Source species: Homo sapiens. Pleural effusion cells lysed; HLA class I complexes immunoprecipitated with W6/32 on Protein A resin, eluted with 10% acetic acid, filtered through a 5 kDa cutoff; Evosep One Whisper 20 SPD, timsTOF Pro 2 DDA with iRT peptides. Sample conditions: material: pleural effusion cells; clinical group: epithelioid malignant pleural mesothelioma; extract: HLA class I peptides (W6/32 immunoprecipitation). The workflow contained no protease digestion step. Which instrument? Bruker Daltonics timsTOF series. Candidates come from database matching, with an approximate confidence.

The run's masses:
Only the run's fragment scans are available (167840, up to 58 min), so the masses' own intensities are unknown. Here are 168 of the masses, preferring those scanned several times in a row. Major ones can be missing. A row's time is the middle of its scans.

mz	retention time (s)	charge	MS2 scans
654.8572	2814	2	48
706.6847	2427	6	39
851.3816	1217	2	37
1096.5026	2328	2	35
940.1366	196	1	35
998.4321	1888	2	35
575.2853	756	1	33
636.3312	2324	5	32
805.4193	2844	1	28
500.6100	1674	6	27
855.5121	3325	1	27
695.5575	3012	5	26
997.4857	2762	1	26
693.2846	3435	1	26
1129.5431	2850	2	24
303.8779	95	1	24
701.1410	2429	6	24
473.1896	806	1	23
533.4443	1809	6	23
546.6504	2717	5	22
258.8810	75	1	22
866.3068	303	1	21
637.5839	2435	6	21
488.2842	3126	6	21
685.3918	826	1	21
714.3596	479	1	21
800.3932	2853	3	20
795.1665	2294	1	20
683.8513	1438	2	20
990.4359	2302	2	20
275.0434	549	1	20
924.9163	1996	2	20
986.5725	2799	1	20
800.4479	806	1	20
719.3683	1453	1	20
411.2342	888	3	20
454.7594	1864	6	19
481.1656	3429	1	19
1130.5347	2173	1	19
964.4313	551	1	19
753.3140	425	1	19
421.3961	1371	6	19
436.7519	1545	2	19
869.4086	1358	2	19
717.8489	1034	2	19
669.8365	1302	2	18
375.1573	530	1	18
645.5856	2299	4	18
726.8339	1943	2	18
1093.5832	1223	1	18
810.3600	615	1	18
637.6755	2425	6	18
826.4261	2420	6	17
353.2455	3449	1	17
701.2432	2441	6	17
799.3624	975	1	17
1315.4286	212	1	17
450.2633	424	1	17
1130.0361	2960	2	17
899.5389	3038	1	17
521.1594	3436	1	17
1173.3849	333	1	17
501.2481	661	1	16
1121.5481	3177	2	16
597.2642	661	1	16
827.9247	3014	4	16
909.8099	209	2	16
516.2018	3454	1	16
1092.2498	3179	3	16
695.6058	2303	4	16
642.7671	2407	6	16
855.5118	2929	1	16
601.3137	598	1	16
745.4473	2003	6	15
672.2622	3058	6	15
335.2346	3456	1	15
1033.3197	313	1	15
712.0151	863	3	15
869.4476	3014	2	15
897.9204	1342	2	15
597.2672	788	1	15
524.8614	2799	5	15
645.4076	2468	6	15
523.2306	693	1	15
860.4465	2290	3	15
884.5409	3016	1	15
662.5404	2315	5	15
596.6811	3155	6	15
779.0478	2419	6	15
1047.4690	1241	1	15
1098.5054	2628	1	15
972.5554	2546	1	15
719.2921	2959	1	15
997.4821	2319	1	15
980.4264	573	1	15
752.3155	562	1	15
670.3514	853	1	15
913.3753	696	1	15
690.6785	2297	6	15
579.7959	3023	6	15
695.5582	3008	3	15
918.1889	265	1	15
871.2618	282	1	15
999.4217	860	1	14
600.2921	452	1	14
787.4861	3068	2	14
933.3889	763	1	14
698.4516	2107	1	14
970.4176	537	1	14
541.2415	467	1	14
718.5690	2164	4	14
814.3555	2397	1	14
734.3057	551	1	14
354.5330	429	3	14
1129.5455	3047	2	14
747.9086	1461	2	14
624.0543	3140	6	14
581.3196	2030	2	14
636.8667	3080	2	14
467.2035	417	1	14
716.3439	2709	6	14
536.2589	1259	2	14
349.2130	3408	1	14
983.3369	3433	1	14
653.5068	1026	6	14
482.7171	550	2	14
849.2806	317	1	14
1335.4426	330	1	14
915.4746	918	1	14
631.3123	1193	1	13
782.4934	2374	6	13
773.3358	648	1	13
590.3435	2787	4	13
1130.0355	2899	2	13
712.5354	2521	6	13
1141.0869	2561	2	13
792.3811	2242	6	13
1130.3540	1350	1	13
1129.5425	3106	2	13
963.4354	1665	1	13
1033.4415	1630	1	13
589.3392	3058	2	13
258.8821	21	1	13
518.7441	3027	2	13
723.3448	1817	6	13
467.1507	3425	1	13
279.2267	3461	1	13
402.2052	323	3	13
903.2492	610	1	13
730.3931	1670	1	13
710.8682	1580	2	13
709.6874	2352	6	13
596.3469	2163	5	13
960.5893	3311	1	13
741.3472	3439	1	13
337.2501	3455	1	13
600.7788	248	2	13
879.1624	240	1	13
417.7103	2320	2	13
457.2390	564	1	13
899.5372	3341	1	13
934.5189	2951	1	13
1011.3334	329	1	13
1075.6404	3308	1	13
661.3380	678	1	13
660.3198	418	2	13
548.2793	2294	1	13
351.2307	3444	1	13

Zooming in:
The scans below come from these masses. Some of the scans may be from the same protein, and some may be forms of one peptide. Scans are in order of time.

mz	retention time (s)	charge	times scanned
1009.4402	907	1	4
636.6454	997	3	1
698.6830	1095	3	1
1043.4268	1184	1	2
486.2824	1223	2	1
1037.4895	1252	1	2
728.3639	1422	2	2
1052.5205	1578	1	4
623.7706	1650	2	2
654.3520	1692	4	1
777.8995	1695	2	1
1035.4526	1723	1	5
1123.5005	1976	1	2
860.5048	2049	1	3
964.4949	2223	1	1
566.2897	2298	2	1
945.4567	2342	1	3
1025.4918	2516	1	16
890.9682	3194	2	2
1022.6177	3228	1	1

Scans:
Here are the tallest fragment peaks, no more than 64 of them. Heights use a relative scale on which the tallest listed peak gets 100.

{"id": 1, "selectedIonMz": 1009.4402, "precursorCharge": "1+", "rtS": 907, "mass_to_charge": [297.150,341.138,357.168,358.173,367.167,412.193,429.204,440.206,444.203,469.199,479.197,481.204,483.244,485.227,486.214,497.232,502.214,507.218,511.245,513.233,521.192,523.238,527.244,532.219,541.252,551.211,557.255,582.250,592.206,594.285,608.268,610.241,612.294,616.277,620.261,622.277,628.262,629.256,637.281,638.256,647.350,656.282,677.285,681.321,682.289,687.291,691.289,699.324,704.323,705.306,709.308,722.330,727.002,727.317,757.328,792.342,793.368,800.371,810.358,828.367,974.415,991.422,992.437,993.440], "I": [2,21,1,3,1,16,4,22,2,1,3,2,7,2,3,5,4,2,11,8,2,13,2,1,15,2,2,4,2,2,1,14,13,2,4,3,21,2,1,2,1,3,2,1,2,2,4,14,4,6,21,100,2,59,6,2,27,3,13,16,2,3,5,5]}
Marked peaks: 297.150: int APQ, 341.138: int PQD, 367.167: b4-H2O+, 440.206: int PQDV, 444.203: int QDVT, 479.197: y4-H2O+, 485.227: a5+, 497.232: y4+, 513.233: b5+, 541.252: int PQDVT, 608.268: y5-NH3+, 610.241: b6-H2O+, 628.262: b6+, 629.256: b6+ iso1, 699.324: a7+, 704.323: y6-H2O+, 705.306: y6-NH3+, 709.308: b7-H2O+, 722.330: y6+, 727.317: b7+, 793.368: y7+, 800.371: a8+, 810.358: b8-H2O+, 828.367: b8+, 991.422: parent-H2O+, 992.437: parent-NH3+, 993.440: parent-NH3+ iso1
Match: SEAPQDVTY
Conf.: 99%
Source protein: Leukocyte immunoglobulin-like receptor subfamily B member 2 (LILRB2, Q8N423) (or a close relative)

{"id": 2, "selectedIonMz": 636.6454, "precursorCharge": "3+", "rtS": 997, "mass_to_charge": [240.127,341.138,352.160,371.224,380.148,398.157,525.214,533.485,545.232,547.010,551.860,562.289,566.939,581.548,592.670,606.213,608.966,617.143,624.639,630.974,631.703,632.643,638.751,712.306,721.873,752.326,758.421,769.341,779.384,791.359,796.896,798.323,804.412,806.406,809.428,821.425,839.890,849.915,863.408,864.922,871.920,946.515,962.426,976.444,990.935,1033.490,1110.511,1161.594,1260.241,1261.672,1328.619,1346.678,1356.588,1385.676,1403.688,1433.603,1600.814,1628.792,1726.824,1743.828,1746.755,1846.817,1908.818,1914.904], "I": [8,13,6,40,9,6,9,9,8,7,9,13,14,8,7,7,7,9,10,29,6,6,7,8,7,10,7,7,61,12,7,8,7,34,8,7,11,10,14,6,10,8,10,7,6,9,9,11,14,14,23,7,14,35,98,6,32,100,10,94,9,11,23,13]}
Marked peaks: 240.127: b2-H2O+, 371.224: b3+, 545.232: y6-NH3+, 630.974: parent-NH3+++, 712.306: y15-NH3++, 769.341: y16++, 779.384: b16++, 806.406: b17-NH3++, 809.428: b8+, 863.408: b18-NH3++, 871.920: b18++, 946.515: b9+, 962.426: y10+, 1161.594: b11+, 1346.678: b13+, 1385.676: b14-H2O+, 1403.688: b14+, 1600.814: a17+, 1628.792: b17+
Match: EKLPGQGVHSQGQGPGANF
Conf.: 99%
Source protein: Golgi apparatus protein 1 (GLG1, Q92896)

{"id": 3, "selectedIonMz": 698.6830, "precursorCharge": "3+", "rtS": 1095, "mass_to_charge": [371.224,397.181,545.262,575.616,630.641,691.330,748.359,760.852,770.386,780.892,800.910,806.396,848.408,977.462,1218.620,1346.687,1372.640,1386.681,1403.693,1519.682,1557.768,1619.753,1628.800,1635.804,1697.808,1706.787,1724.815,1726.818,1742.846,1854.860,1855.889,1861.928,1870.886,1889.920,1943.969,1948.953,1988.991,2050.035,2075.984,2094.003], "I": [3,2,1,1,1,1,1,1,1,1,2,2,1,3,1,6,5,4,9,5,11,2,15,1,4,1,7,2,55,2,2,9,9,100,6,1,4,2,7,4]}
Against scan 2, this peptide measures about 186.11 Da heavier. The peaks in common include scan 2's b3+, b13+, b14+ and b17+.
Marked peaks: 371.224: b3+, 691.330: y7+, 748.359: y8+, 770.386: b16-H2O++, 806.396: b17-NH3++, 1218.620: b12+, 1346.687: b13+, 1386.681: b14-NH3+, 1403.693: b14+, 1557.768: b16+, 1628.800: b17+, 1706.787: y18-NH3+, 1724.815: b18-H2O+, 1742.846: b18+, 1861.928: a19+, 1889.920: b19+, 1988.991: b20+, 2094.003: parent+
Match: EKLPGQGVHSQGQGPGANFVS
Conf.: 90%
Source protein: Golgi apparatus protein 1 (GLG1, Q92896)

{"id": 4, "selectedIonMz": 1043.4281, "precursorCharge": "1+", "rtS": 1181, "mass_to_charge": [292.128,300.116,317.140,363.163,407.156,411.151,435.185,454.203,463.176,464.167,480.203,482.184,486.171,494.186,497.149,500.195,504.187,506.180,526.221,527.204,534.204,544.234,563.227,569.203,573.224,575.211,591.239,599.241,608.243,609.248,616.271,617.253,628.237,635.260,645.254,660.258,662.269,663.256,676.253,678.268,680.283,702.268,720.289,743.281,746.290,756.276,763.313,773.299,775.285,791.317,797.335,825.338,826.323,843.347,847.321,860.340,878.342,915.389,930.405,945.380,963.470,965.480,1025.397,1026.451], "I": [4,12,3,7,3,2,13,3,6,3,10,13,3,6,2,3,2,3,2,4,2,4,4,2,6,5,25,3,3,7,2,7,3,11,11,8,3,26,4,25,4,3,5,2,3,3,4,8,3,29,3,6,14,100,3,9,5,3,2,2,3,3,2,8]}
Marked peaks: 292.128: int YQ, 300.116: int PSD, 363.163: y3-H2O+, 407.156: int DYQ, 463.176: int PSDY, 482.184: b5-H2O+, 494.186: int SDYQ, 500.195: b5+, 526.221: y4-H2O+, 527.204: y4-NH3+, 544.234: y4+, 591.239: int PSDYQ, 635.260: a6+, 645.254: b6-H2O+, 663.256: b6+, 678.268: int PSDYQS, 746.290: y6+, 763.313: a7+, 773.299: b7-H2O+, 791.317: b7+, 825.338: y7-H2O+, 826.323: y7-NH3+, 843.347: y7+, 860.340: b8-H2O+, 878.342: b8+, 1025.397: parent-H2O+
Match: EAPSDYQSF
Conf.: 99%
Source protein: Phospholipid-transporting ATPase IC (ATP8B1, O43520)

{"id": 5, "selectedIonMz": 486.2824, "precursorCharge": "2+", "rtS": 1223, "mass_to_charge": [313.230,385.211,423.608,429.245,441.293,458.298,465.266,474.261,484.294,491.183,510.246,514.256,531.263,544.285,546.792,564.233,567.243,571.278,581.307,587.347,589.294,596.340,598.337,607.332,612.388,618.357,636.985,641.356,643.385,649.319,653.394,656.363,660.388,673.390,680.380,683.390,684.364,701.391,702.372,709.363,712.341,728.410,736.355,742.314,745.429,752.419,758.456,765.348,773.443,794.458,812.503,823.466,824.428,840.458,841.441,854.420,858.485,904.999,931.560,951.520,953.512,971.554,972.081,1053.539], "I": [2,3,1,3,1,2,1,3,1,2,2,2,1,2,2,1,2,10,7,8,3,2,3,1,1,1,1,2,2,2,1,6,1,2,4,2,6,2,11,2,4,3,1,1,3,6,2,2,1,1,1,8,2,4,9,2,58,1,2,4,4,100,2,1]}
Marked peaks: 385.211: b3+, 458.298: y4+, 514.256: b4+, 571.278: b5+, 587.347: y5+, 656.363: a6+, 684.364: b6+, 702.372: y6+, 840.458: b7+, 841.441: y7-NH3+, 858.485: y7+, 971.554: parent+
Match: LRDEGLRL
Conf.: 99%
Source protein: Vesicle-associated membrane protein-associated protein A (VAPA, Q9P0L0)

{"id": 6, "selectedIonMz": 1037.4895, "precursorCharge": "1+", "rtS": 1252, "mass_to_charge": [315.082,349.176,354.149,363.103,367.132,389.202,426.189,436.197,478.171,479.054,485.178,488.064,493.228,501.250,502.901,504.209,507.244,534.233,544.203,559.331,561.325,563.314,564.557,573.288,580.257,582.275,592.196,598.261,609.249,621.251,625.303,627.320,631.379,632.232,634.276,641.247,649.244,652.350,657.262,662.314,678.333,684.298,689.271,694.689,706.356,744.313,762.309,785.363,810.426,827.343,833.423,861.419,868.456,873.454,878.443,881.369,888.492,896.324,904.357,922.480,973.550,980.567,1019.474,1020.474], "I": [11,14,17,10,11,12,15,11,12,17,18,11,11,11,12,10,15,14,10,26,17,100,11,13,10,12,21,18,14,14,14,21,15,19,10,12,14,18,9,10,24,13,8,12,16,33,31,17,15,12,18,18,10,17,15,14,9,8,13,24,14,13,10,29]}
Marked peaks: 389.202: int SSLT, 544.203: b5-H2O+, 563.314: y5+, 621.251: a6+, 649.244: b6+, 678.333: y6+, 744.313: b7-H2O+, 762.309: b7+, 922.480: y8+, 1019.474: parent-H2O+, 1020.474: parent-NH3+
Match: DIMDSSLTR
Conf.: 99%
Source protein: Farnesyl pyrophosphate synthase (FDPS, P14324)

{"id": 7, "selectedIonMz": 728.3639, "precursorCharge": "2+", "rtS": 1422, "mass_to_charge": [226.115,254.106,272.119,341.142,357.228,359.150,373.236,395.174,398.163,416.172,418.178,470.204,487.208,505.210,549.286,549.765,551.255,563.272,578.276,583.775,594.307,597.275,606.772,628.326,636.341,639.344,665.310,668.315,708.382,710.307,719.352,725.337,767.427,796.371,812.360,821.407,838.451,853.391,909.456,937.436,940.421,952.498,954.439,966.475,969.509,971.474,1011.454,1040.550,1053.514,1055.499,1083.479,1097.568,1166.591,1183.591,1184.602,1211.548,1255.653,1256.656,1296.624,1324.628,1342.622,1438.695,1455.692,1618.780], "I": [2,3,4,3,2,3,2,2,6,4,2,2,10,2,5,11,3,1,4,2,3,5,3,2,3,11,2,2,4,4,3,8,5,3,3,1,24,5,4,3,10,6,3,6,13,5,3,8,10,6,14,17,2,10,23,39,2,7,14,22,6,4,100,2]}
Marked peaks: 254.106: b3-H2O+, 272.119: b3+, 341.142: b4-H2O+, 359.150: b4+, 373.236: y3+, 398.163: b5-H2O+, 416.172: b5+, 487.208: b6+, 549.286: y10++, 597.275: b12-H2O++, 628.326: y12++, 639.344: y5+, 719.352: parent-H2O++, 767.427: y6+, 838.451: y7+, 937.436: b10-NH3+, 952.498: y8-NH3+, 954.439: b10+, 969.509: y8+, 1040.550: y9+, 1083.479: b11+, 1097.568: y10+, 1166.591: y11-H2O+, 1184.602: y11+, 1211.548: b12+, 1255.653: y12+, 1296.624: a13+, 1324.628: b13+, 1342.622: y13+
Match: (ac)-ASASGAMAKHEQIL
Conf.: 99%
Source protein: Vesicle-associated membrane protein-associated protein A (VAPA, Q9P0L0)

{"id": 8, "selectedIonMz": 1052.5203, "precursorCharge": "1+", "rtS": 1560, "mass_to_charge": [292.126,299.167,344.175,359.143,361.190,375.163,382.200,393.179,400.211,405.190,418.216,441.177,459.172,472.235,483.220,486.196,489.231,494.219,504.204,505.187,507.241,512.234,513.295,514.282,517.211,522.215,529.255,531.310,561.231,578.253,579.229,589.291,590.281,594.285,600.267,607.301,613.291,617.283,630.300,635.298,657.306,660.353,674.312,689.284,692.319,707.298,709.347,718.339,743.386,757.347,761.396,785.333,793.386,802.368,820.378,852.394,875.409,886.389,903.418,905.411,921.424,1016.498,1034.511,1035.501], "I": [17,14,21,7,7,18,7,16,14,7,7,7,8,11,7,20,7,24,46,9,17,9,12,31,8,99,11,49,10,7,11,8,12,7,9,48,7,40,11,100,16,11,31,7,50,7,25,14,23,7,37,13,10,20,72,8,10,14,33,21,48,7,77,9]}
Marked peaks: 292.126: b2+, 299.167: int IGQ, 344.175: int TEI, 393.179: b3+, 400.211: y4-H2O+, 472.235: int QTEI, 494.219: a4+, 504.204: b4-H2O+, 505.187: b4-NH3+, 513.295: y5-H2O+, 514.282: y5-NH3+, 522.215: b4+, 531.310: y5+, 607.301: a5+, 617.283: b5-H2O+, 635.298: b5+, 660.353: y6+, 674.312: b6-H2O+, 692.319: b6+, 743.386: y7-H2O+, 761.396: y7+, 802.368: b7-H2O+, 820.378: b7+, 903.418: b8-H2O+, 921.424: b8+, 1034.511: parent-H2O+, 1035.501: parent-NH3+
Match: YQTEIGQTL
Conf.: 99%
Source protein: Farnesyl pyrophosphate synthase (FDPS, P14324)

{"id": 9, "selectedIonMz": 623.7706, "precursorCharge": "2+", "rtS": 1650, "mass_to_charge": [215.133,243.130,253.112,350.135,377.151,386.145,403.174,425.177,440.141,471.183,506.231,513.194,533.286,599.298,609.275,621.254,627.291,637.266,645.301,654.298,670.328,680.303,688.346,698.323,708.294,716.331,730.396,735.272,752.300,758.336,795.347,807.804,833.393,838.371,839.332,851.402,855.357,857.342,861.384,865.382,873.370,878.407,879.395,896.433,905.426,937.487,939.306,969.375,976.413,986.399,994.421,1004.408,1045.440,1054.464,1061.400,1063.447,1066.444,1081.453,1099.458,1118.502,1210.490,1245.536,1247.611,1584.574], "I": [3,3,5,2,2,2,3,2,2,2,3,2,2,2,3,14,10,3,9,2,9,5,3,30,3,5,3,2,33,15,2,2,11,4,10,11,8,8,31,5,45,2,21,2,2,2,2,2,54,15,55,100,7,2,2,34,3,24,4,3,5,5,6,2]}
Marked peaks: 215.133: a2+, 243.130: b2+, 253.112: y2+, 350.135: y3-H2O+, 403.174: int MDR, 471.183: b4-H2O+, 506.231: int DRAY, 513.194: y4-H2O+, 627.291: b5-H2O+, 645.301: b5+, 688.346: a6+, 698.323: b6-H2O+, 716.331: b6+, 758.336: y6+, 851.402: a7+, 855.357: y7-H2O+, 861.384: b7-H2O+, 873.370: y7+, 879.395: b7+, 976.413: b8-H2O+, 986.399: y8-H2O+, 994.421: b8+, 1004.408: y8+, 1063.447: b9-H2O+, 1081.453: b9+, 1099.458: y9-H2O+
Match: EIMDRAYDSF
Conf.: 99%
Source protein: Intermembrane lipid transfer protein VPS13A (VPS13A, Q96RL7)

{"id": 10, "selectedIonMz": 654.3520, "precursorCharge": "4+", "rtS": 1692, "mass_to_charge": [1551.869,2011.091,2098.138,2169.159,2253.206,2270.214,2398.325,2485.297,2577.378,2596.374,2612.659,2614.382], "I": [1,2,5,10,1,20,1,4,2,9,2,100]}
Marked peaks: 1551.869: y13-NH3+, 2011.091: y17+, 2098.138: y18+, 2169.159: y19+, 2253.206: y20-NH3+, 2270.214: y20+, 2398.325: y21+, 2485.297: y22+, 2614.382: parent+
Match: (ac)-SSKTASTNNIAQARRTVQQLRLE
Conf.: 90%
Source protein: Guanine nucleotide-binding protein G(I)/G(S)/G(O) subunit gamma-12 (GNG12, Q9UBI6)

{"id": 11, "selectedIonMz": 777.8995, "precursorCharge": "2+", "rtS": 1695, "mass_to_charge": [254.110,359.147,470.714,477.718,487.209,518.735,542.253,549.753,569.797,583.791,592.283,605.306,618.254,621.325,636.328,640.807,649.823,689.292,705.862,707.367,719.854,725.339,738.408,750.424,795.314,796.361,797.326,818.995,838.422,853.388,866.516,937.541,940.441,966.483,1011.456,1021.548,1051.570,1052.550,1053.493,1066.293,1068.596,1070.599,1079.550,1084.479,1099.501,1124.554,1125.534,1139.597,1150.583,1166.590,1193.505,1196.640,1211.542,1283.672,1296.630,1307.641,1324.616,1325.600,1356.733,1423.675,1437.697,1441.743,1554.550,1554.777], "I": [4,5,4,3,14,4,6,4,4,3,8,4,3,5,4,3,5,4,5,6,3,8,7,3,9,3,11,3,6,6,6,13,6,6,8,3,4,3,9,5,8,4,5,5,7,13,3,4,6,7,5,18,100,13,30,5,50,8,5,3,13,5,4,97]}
Relative to scan 7, the neutral mass is about 99.07 Da heavier. The peaks in common include scan 7's b4+, b6+, b12+ and b13+. Moved by the same mass: scan 7's y5+ to 738.408 (y6+ here), y6+ to 866.516 (y7+ here), y7+ to 937.541 (y8+ here), y8+ to 1068.596 (y9+ here), y9+ to 1139.597 (y10+ here).
Marked peaks: 254.110: b3-H2O+, 359.147: b4+, 477.718: b10++, 487.209: b6+, 542.253: b11++, 618.254: b7+, 689.292: b8+, 738.408: y6+, 866.516: y7+, 937.541: y8+, 1051.570: y9-NH3+, 1068.596: y9+, 1139.597: y10+, 1193.505: b12-H2O+, 1196.640: y11+, 1211.542: b12+, 1283.672: y12+, 1296.630: a13+, 1307.641: b13-NH3+, 1324.616: b13+, 1325.600: b13+ iso1, 1437.697: b14+, 1441.743: y14+, 1554.777: parent+
Match: (ac)-ASASGAMAKHEQILV
Conf.: 99%
Source protein: Vesicle-associated membrane protein-associated protein A (VAPA, Q9P0L0)

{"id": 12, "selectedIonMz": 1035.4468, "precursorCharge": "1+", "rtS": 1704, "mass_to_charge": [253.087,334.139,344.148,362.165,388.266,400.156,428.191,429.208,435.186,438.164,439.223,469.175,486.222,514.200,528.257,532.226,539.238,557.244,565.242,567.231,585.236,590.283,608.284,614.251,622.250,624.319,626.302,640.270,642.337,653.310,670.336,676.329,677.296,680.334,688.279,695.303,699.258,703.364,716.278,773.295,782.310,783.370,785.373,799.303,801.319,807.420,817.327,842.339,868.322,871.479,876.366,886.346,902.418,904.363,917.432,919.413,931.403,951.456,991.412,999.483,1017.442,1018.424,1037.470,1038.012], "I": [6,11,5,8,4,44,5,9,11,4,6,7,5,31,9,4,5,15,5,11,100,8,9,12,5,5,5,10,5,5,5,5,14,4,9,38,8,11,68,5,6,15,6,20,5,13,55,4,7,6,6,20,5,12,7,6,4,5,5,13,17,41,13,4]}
Marked peaks: 253.087: b2+, 400.156: b3+, 514.200: b4+, 557.244: a5+, 567.231: b5-H2O+, 585.236: b5+, 688.279: a6+, 699.258: b6-NH3+, 716.278: b6+, 783.370: y7+, 799.303: b7-H2O+, 817.327: b7+, 876.366: a8+, 886.346: b8-H2O+, 902.418: y8-H2O+, 904.363: b8+, 1017.442: parent-H2O+, 1018.424: parent-NH3+
Match: DHFNAMTSL
Conf.: 99%
Source protein: Intermembrane lipid transfer protein VPS13A (VPS13A, Q96RL7)

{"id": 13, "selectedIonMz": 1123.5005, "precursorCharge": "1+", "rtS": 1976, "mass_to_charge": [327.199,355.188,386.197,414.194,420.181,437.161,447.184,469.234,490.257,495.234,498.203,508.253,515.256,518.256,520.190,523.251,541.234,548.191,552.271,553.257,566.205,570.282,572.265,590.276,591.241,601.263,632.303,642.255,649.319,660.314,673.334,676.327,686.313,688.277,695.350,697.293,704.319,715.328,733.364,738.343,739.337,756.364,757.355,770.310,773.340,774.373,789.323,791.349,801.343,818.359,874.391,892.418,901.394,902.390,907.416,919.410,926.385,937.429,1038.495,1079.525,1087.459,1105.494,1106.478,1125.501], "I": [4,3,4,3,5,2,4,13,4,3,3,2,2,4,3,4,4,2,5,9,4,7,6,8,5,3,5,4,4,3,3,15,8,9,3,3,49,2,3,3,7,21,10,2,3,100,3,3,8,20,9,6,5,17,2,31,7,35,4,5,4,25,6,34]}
Marked peaks: 386.197: int GINT, 420.181: y3+, 447.184: b4+, 469.234: int PSGIN, 515.256: y4-H2O+, 570.282: int PSGINT, 591.241: b6+, 676.327: a7+, 686.313: b7-H2O+, 704.319: b7+, 756.364: y7-H2O+, 757.355: y7-NH3+, 774.373: y7+, 801.343: b8-NH3+, 818.359: b8+, 901.394: b9-H2O+, 902.390: b9-NH3+, 919.410: b9+, 937.429: y8+, 1105.494: parent-H2O+, 1106.478: parent-NH3+
Match: GEYPSGINTW
Conf.: 99%
Source protein: CCR4-NOT transcription complex subunit 8 (CNOT8, Q9UFF9)

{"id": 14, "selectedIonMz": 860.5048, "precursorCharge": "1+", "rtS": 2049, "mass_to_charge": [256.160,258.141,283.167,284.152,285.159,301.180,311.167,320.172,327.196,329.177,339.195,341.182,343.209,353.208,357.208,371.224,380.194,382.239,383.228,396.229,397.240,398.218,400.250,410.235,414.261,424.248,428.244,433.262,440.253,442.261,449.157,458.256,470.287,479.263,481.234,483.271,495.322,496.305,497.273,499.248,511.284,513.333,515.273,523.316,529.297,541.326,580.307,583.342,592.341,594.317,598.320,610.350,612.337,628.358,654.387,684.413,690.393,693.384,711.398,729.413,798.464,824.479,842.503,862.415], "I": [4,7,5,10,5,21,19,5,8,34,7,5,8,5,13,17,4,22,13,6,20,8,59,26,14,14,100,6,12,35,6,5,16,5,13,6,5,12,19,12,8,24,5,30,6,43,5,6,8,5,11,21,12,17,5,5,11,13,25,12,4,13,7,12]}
Marked peaks: 258.141: int TGV, 301.180: a4+, 311.167: b4-H2O+, 329.177: b4+, 357.208: int GVIS, 371.224: int TGVI, 400.250: a5+, 410.235: b5-H2O+, 428.244: b5+, 433.262: y4+, 513.333: a6+, 523.316: b6-H2O+, 541.326: b6+, 610.350: b7-H2O+, 628.358: b7+, 690.393: y7+, 711.398: b8-H2O+
Match: VATGVISTL
Conf.: 80%
Next best: LGSAVSLTI, 10%
The evidence is split between these peptides.
Source protein: Argininosuccinate lyase (ASL, P04424), if the peptide is right

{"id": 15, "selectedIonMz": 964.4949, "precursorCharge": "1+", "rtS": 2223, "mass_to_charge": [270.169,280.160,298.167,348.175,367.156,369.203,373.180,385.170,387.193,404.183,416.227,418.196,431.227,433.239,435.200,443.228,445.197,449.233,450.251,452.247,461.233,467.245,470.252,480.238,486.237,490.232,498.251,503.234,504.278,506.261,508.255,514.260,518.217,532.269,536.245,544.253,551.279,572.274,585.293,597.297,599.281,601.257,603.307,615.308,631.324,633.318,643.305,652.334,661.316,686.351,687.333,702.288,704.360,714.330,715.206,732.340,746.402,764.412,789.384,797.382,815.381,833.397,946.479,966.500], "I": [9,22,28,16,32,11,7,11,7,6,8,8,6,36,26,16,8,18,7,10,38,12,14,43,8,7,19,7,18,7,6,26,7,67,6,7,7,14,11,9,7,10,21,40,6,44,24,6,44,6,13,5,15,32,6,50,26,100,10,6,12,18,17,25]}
Marked peaks: 367.156: b4-H2O+, 385.170: b4+, 449.233: y4-H2O+, 461.233: int PSIY, 467.245: y4+, 470.252: a5+, 480.238: b5-H2O+, 498.251: b5+, 532.269: int PSIYA, 633.318: a6+, 643.305: b6-H2O+, 661.316: b6+, 746.402: y7-H2O+, 764.412: y7+, 815.381: b8-H2O+, 833.397: b8+, 946.479: parent-H2O+
Match: AEPSIYATL
Conf.: 98%
Source protein: Leukocyte immunoglobulin-like receptor subfamily B member 2 (LILRB2, Q8N423) (or a close relative)

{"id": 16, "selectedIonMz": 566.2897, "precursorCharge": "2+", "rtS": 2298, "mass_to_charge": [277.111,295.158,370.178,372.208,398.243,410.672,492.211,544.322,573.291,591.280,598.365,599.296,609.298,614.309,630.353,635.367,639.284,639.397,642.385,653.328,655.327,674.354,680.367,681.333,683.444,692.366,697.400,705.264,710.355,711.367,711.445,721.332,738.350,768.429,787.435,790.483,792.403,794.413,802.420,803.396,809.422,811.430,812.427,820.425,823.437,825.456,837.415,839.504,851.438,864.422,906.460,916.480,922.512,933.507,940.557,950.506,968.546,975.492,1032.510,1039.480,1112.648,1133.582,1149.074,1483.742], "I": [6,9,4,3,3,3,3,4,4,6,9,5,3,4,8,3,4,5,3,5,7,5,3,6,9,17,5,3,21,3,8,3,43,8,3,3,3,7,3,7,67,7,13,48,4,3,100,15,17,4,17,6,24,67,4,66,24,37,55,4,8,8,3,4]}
Marked peaks: 295.158: y2+, 492.211: int GYDR, 591.280: b5+, 680.367: y5-NH3+, 697.400: y5+, 710.355: a6+, 711.367: a6+ iso1, 721.332: b6-NH3+, 738.350: b6+, 794.413: y6-H2O+, 809.422: a7+, 812.427: y6+, 837.415: b7+, 922.512: a8+, 950.506: b8+, 975.492: y7+, 1032.510: y8+
Match: VGYDRFVLY
Conf.: 99%
Source protein: Leukocyte immunoglobulin-like receptor subfamily B member 2 (LILRB2, Q8N423) (or a close relative)

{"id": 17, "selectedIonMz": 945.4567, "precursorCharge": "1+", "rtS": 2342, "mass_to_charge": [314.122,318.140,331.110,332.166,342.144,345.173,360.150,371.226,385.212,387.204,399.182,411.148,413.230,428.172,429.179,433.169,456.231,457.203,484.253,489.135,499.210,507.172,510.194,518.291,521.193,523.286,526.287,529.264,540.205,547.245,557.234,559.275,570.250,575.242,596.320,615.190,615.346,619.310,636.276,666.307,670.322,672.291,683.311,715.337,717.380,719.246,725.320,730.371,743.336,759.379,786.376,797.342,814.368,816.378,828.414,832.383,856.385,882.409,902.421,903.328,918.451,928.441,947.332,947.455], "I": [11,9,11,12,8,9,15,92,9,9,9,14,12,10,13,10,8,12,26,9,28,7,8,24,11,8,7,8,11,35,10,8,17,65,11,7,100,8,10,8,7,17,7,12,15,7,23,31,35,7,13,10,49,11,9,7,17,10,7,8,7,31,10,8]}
Marked peaks: 360.150: int DPF, 371.226: y4+, 387.204: int FPAA, 411.148: b4-NH3+, 428.172: b4+, 457.203: int DPFP, 484.253: int PFPAA, 518.291: y5+, 547.245: a5+, 557.234: b5-H2O+, 575.242: b5+, 615.346: y6+, 672.291: b6+, 715.337: a7+, 725.320: b7-H2O+, 730.371: y7+, 743.336: b7+, 786.376: a8+, 797.342: b8-NH3+, 814.368: b8+, 928.441: parent-NH3+
Match: SQDPFPAAI
Conf.: 99%
Source protein: Lymphokine-activated killer T-cell-originated protein kinase (PBK, Q96KB5)

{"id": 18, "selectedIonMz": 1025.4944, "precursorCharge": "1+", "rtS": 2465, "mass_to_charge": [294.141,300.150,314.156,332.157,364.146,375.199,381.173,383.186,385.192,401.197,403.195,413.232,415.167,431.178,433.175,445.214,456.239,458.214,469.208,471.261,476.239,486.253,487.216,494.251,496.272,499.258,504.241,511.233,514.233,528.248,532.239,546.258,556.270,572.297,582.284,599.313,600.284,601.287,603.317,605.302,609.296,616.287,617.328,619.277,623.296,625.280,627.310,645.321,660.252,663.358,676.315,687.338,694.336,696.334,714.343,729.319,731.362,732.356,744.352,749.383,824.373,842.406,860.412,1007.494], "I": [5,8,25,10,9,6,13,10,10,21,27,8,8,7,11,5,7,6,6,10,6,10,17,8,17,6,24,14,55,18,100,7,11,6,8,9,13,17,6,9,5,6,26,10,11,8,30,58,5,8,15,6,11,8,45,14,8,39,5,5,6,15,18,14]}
Marked peaks: 294.141: y2+, 300.150: int VAE, 332.157: b3+, 375.199: a4+, 381.173: y3+, 385.192: b4-H2O+, 401.197: int TVAE, 403.195: b4+, 413.232: int VAEI, 458.214: int EISQ, 476.239: y4-H2O+, 494.251: y4+, 504.241: a5+, 514.233: b5-H2O+, 532.239: b5+, 617.328: a6+, 623.296: y5+, 627.310: b6-H2O+, 645.321: b6+, 676.315: y6-H2O+, 694.336: y6+, 714.343: b7-H2O+, 732.356: b7+, 842.406: b8-H2O+, 860.412: b8+, 1007.494: parent-H2O+
Match: MTVAEISQF
Conf.: 99%
Source protein: ADP-ribosylation factor-like protein 5A (ARL5A, Q9Y689)

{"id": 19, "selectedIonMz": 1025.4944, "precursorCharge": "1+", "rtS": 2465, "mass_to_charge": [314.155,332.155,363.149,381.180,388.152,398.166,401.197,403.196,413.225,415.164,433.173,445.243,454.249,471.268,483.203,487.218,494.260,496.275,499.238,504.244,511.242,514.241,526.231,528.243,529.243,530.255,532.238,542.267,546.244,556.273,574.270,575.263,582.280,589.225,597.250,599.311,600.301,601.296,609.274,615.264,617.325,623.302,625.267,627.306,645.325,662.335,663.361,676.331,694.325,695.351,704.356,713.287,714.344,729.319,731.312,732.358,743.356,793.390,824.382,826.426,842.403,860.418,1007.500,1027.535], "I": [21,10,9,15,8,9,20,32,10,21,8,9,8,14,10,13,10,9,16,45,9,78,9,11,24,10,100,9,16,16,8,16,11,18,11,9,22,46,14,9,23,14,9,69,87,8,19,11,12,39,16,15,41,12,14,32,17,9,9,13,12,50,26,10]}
Same precursor as scan 18 and at about the same time. Recurring here: scan 18's b5+, b6+, b7+, b8+, y3+, y4+, y5+ and y6+.
Marked peaks: 332.155: b3+, 381.180: y3+, 401.197: int TVAE, 403.196: b4+, 494.260: y4+, 504.244: a5+, 514.241: b5-H2O+, 532.238: b5+, 617.325: a6+, 623.302: y5+, 627.306: b6-H2O+, 645.325: b6+, 676.331: y6-H2O+, 694.325: y6+, 704.356: a7+, 714.344: b7-H2O+, 732.358: b7+, 793.390: y7+, 842.403: b8-H2O+, 860.418: b8+, 1007.500: parent-H2O+
Match: MTVAEISQF
Conf.: 99%
Source protein: ADP-ribosylation factor-like protein 5A (ARL5A, Q9Y689)

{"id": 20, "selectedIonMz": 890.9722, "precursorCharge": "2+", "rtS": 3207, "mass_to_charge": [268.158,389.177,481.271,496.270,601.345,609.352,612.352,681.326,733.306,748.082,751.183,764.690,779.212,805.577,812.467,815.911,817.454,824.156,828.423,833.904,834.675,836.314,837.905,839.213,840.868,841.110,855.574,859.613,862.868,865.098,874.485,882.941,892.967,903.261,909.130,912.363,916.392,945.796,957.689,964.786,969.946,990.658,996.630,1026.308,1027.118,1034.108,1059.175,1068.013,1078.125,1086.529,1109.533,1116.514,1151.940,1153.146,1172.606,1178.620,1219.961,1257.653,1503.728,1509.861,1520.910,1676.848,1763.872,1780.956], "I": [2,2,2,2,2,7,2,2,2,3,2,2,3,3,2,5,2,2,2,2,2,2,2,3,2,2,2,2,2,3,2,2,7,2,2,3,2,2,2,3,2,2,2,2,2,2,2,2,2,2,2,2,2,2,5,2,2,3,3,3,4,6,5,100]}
Marked peaks: 268.158: b3+, 496.270: b5+, 609.352: b6+, 817.454: b15++, 833.904: y15-NH3++, 1172.606: y10+, 1178.620: b11+, 1780.956: parent+
Match: PGIVELPTLEELKVDE
Conf.: 65%
Source protein: NADH dehydrogenase [ubiquinone] 1 alpha subcomplex subunit 8 (NDUFA8, P51970), if the peptide is right

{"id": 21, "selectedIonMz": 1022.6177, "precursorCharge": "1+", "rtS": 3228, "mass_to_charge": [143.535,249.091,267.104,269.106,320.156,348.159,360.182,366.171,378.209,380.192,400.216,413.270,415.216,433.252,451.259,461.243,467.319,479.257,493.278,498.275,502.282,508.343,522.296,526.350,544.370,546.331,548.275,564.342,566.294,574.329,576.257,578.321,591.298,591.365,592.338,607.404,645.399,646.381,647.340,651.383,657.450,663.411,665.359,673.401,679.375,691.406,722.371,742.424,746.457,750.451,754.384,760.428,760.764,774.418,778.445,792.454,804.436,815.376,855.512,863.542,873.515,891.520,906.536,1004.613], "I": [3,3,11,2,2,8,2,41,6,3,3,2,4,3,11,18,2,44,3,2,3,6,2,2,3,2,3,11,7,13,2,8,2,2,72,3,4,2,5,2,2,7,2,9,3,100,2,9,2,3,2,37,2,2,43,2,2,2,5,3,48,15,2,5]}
Marked peaks: 267.104: b2+, 366.171: b3+, 413.270: y4-H2O+, 451.259: a4+, 461.243: b4-H2O+, 479.257: b4+, 526.350: y5-H2O+, 544.370: y5+, 564.342: a5+, 574.329: b5-H2O+, 592.338: b5+, 657.450: y6+, 663.411: a6+, 673.401: b6-H2O+, 691.406: b6+, 750.451: a7+, 760.428: b7-H2O+, 778.445: b7+, 873.515: b8-H2O+, 891.520: b8+, 1004.613: parent-H2O+
Match: EHVLLVSIL
Conf.: 99%
Source protein: Nucleolar MIF4G domain-containing protein 1 (NOM1, Q5C9Z4)

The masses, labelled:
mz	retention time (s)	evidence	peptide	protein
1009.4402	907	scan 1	SEAPQDVTY	LILRB2 (or a close relative)
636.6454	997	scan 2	EKLPGQGVHSQGQGPGANF	GLG1
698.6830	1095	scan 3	EKLPGQGVHSQGQGPGANFVS	GLG1
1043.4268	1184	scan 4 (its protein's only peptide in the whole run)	EAPSDYQSF	ATP8B1 (rests on one peptide)
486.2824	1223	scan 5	LRDEGLRL	VAPA
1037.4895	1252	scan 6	DIMDSSLTR	FDPS
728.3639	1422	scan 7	(ac)-ASASGAMAKHEQIL	VAPA
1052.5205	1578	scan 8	YQTEIGQTL	FDPS
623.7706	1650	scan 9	EIMDRAYDSF	VPS13A
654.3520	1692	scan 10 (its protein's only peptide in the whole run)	(ac)-SSKTASTNNIAQARRTVQQLRLE	GNG12 (rests on one peptide)
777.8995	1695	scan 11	(ac)-ASASGAMAKHEQILV	VAPA
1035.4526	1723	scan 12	DHFNAMTSL	VPS13A
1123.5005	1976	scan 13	GEYPSGINTW	CNOT8
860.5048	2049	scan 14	VATGVISTL (uncertain)	ASL, if the peptide is right
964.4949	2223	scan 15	AEPSIYATL	LILRB2 (or a close relative)
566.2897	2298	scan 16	VGYDRFVLY	LILRB2 (or a close relative)
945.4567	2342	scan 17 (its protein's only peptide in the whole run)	SQDPFPAAI	PBK (rests on one peptide)
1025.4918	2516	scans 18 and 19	MTVAEISQF	ARL5A
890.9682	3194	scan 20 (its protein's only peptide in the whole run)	PGIVELPTLEELKVDE (uncertain)	NDUFA8, if the peptide is right (rests on one peptide)
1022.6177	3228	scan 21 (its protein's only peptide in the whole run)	EHVLLVSIL	NOM1 (rests on one peptide)

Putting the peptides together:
- Scans 1, 15 and 16: 3 peptides of Leukocyte immunoglobulin-like receptor subfamily B member 2 (LILRB2, Q8N423). These scans cover residues 249-257, 553-561 and 586-594 of its 597 residues. Each could also come from a close relative.
- Scans 2 and 3: 2 peptides of Golgi apparatus protein 1 (GLG1, Q92896). These scans cover residues 28-48 of its 1179 residues.
- Scans 5, 7 and 11: 3 peptides of Vesicle-associated membrane protein-associated protein A (VAPA, Q9P0L0). These scans cover residues 2-16 and 196-203 of its 249 residues.
- Scans 6 and 8: 2 peptides of Farnesyl pyrophosphate synthase (FDPS, P14324). These scans cover residues 170-178 and 231-239 of its 419 residues.
- Scans 9 and 12: 2 peptides of Intermembrane lipid transfer protein VPS13A (VPS13A, Q96RL7). These scans cover residues 700-709 and 1926-1934 of its 3174 residues.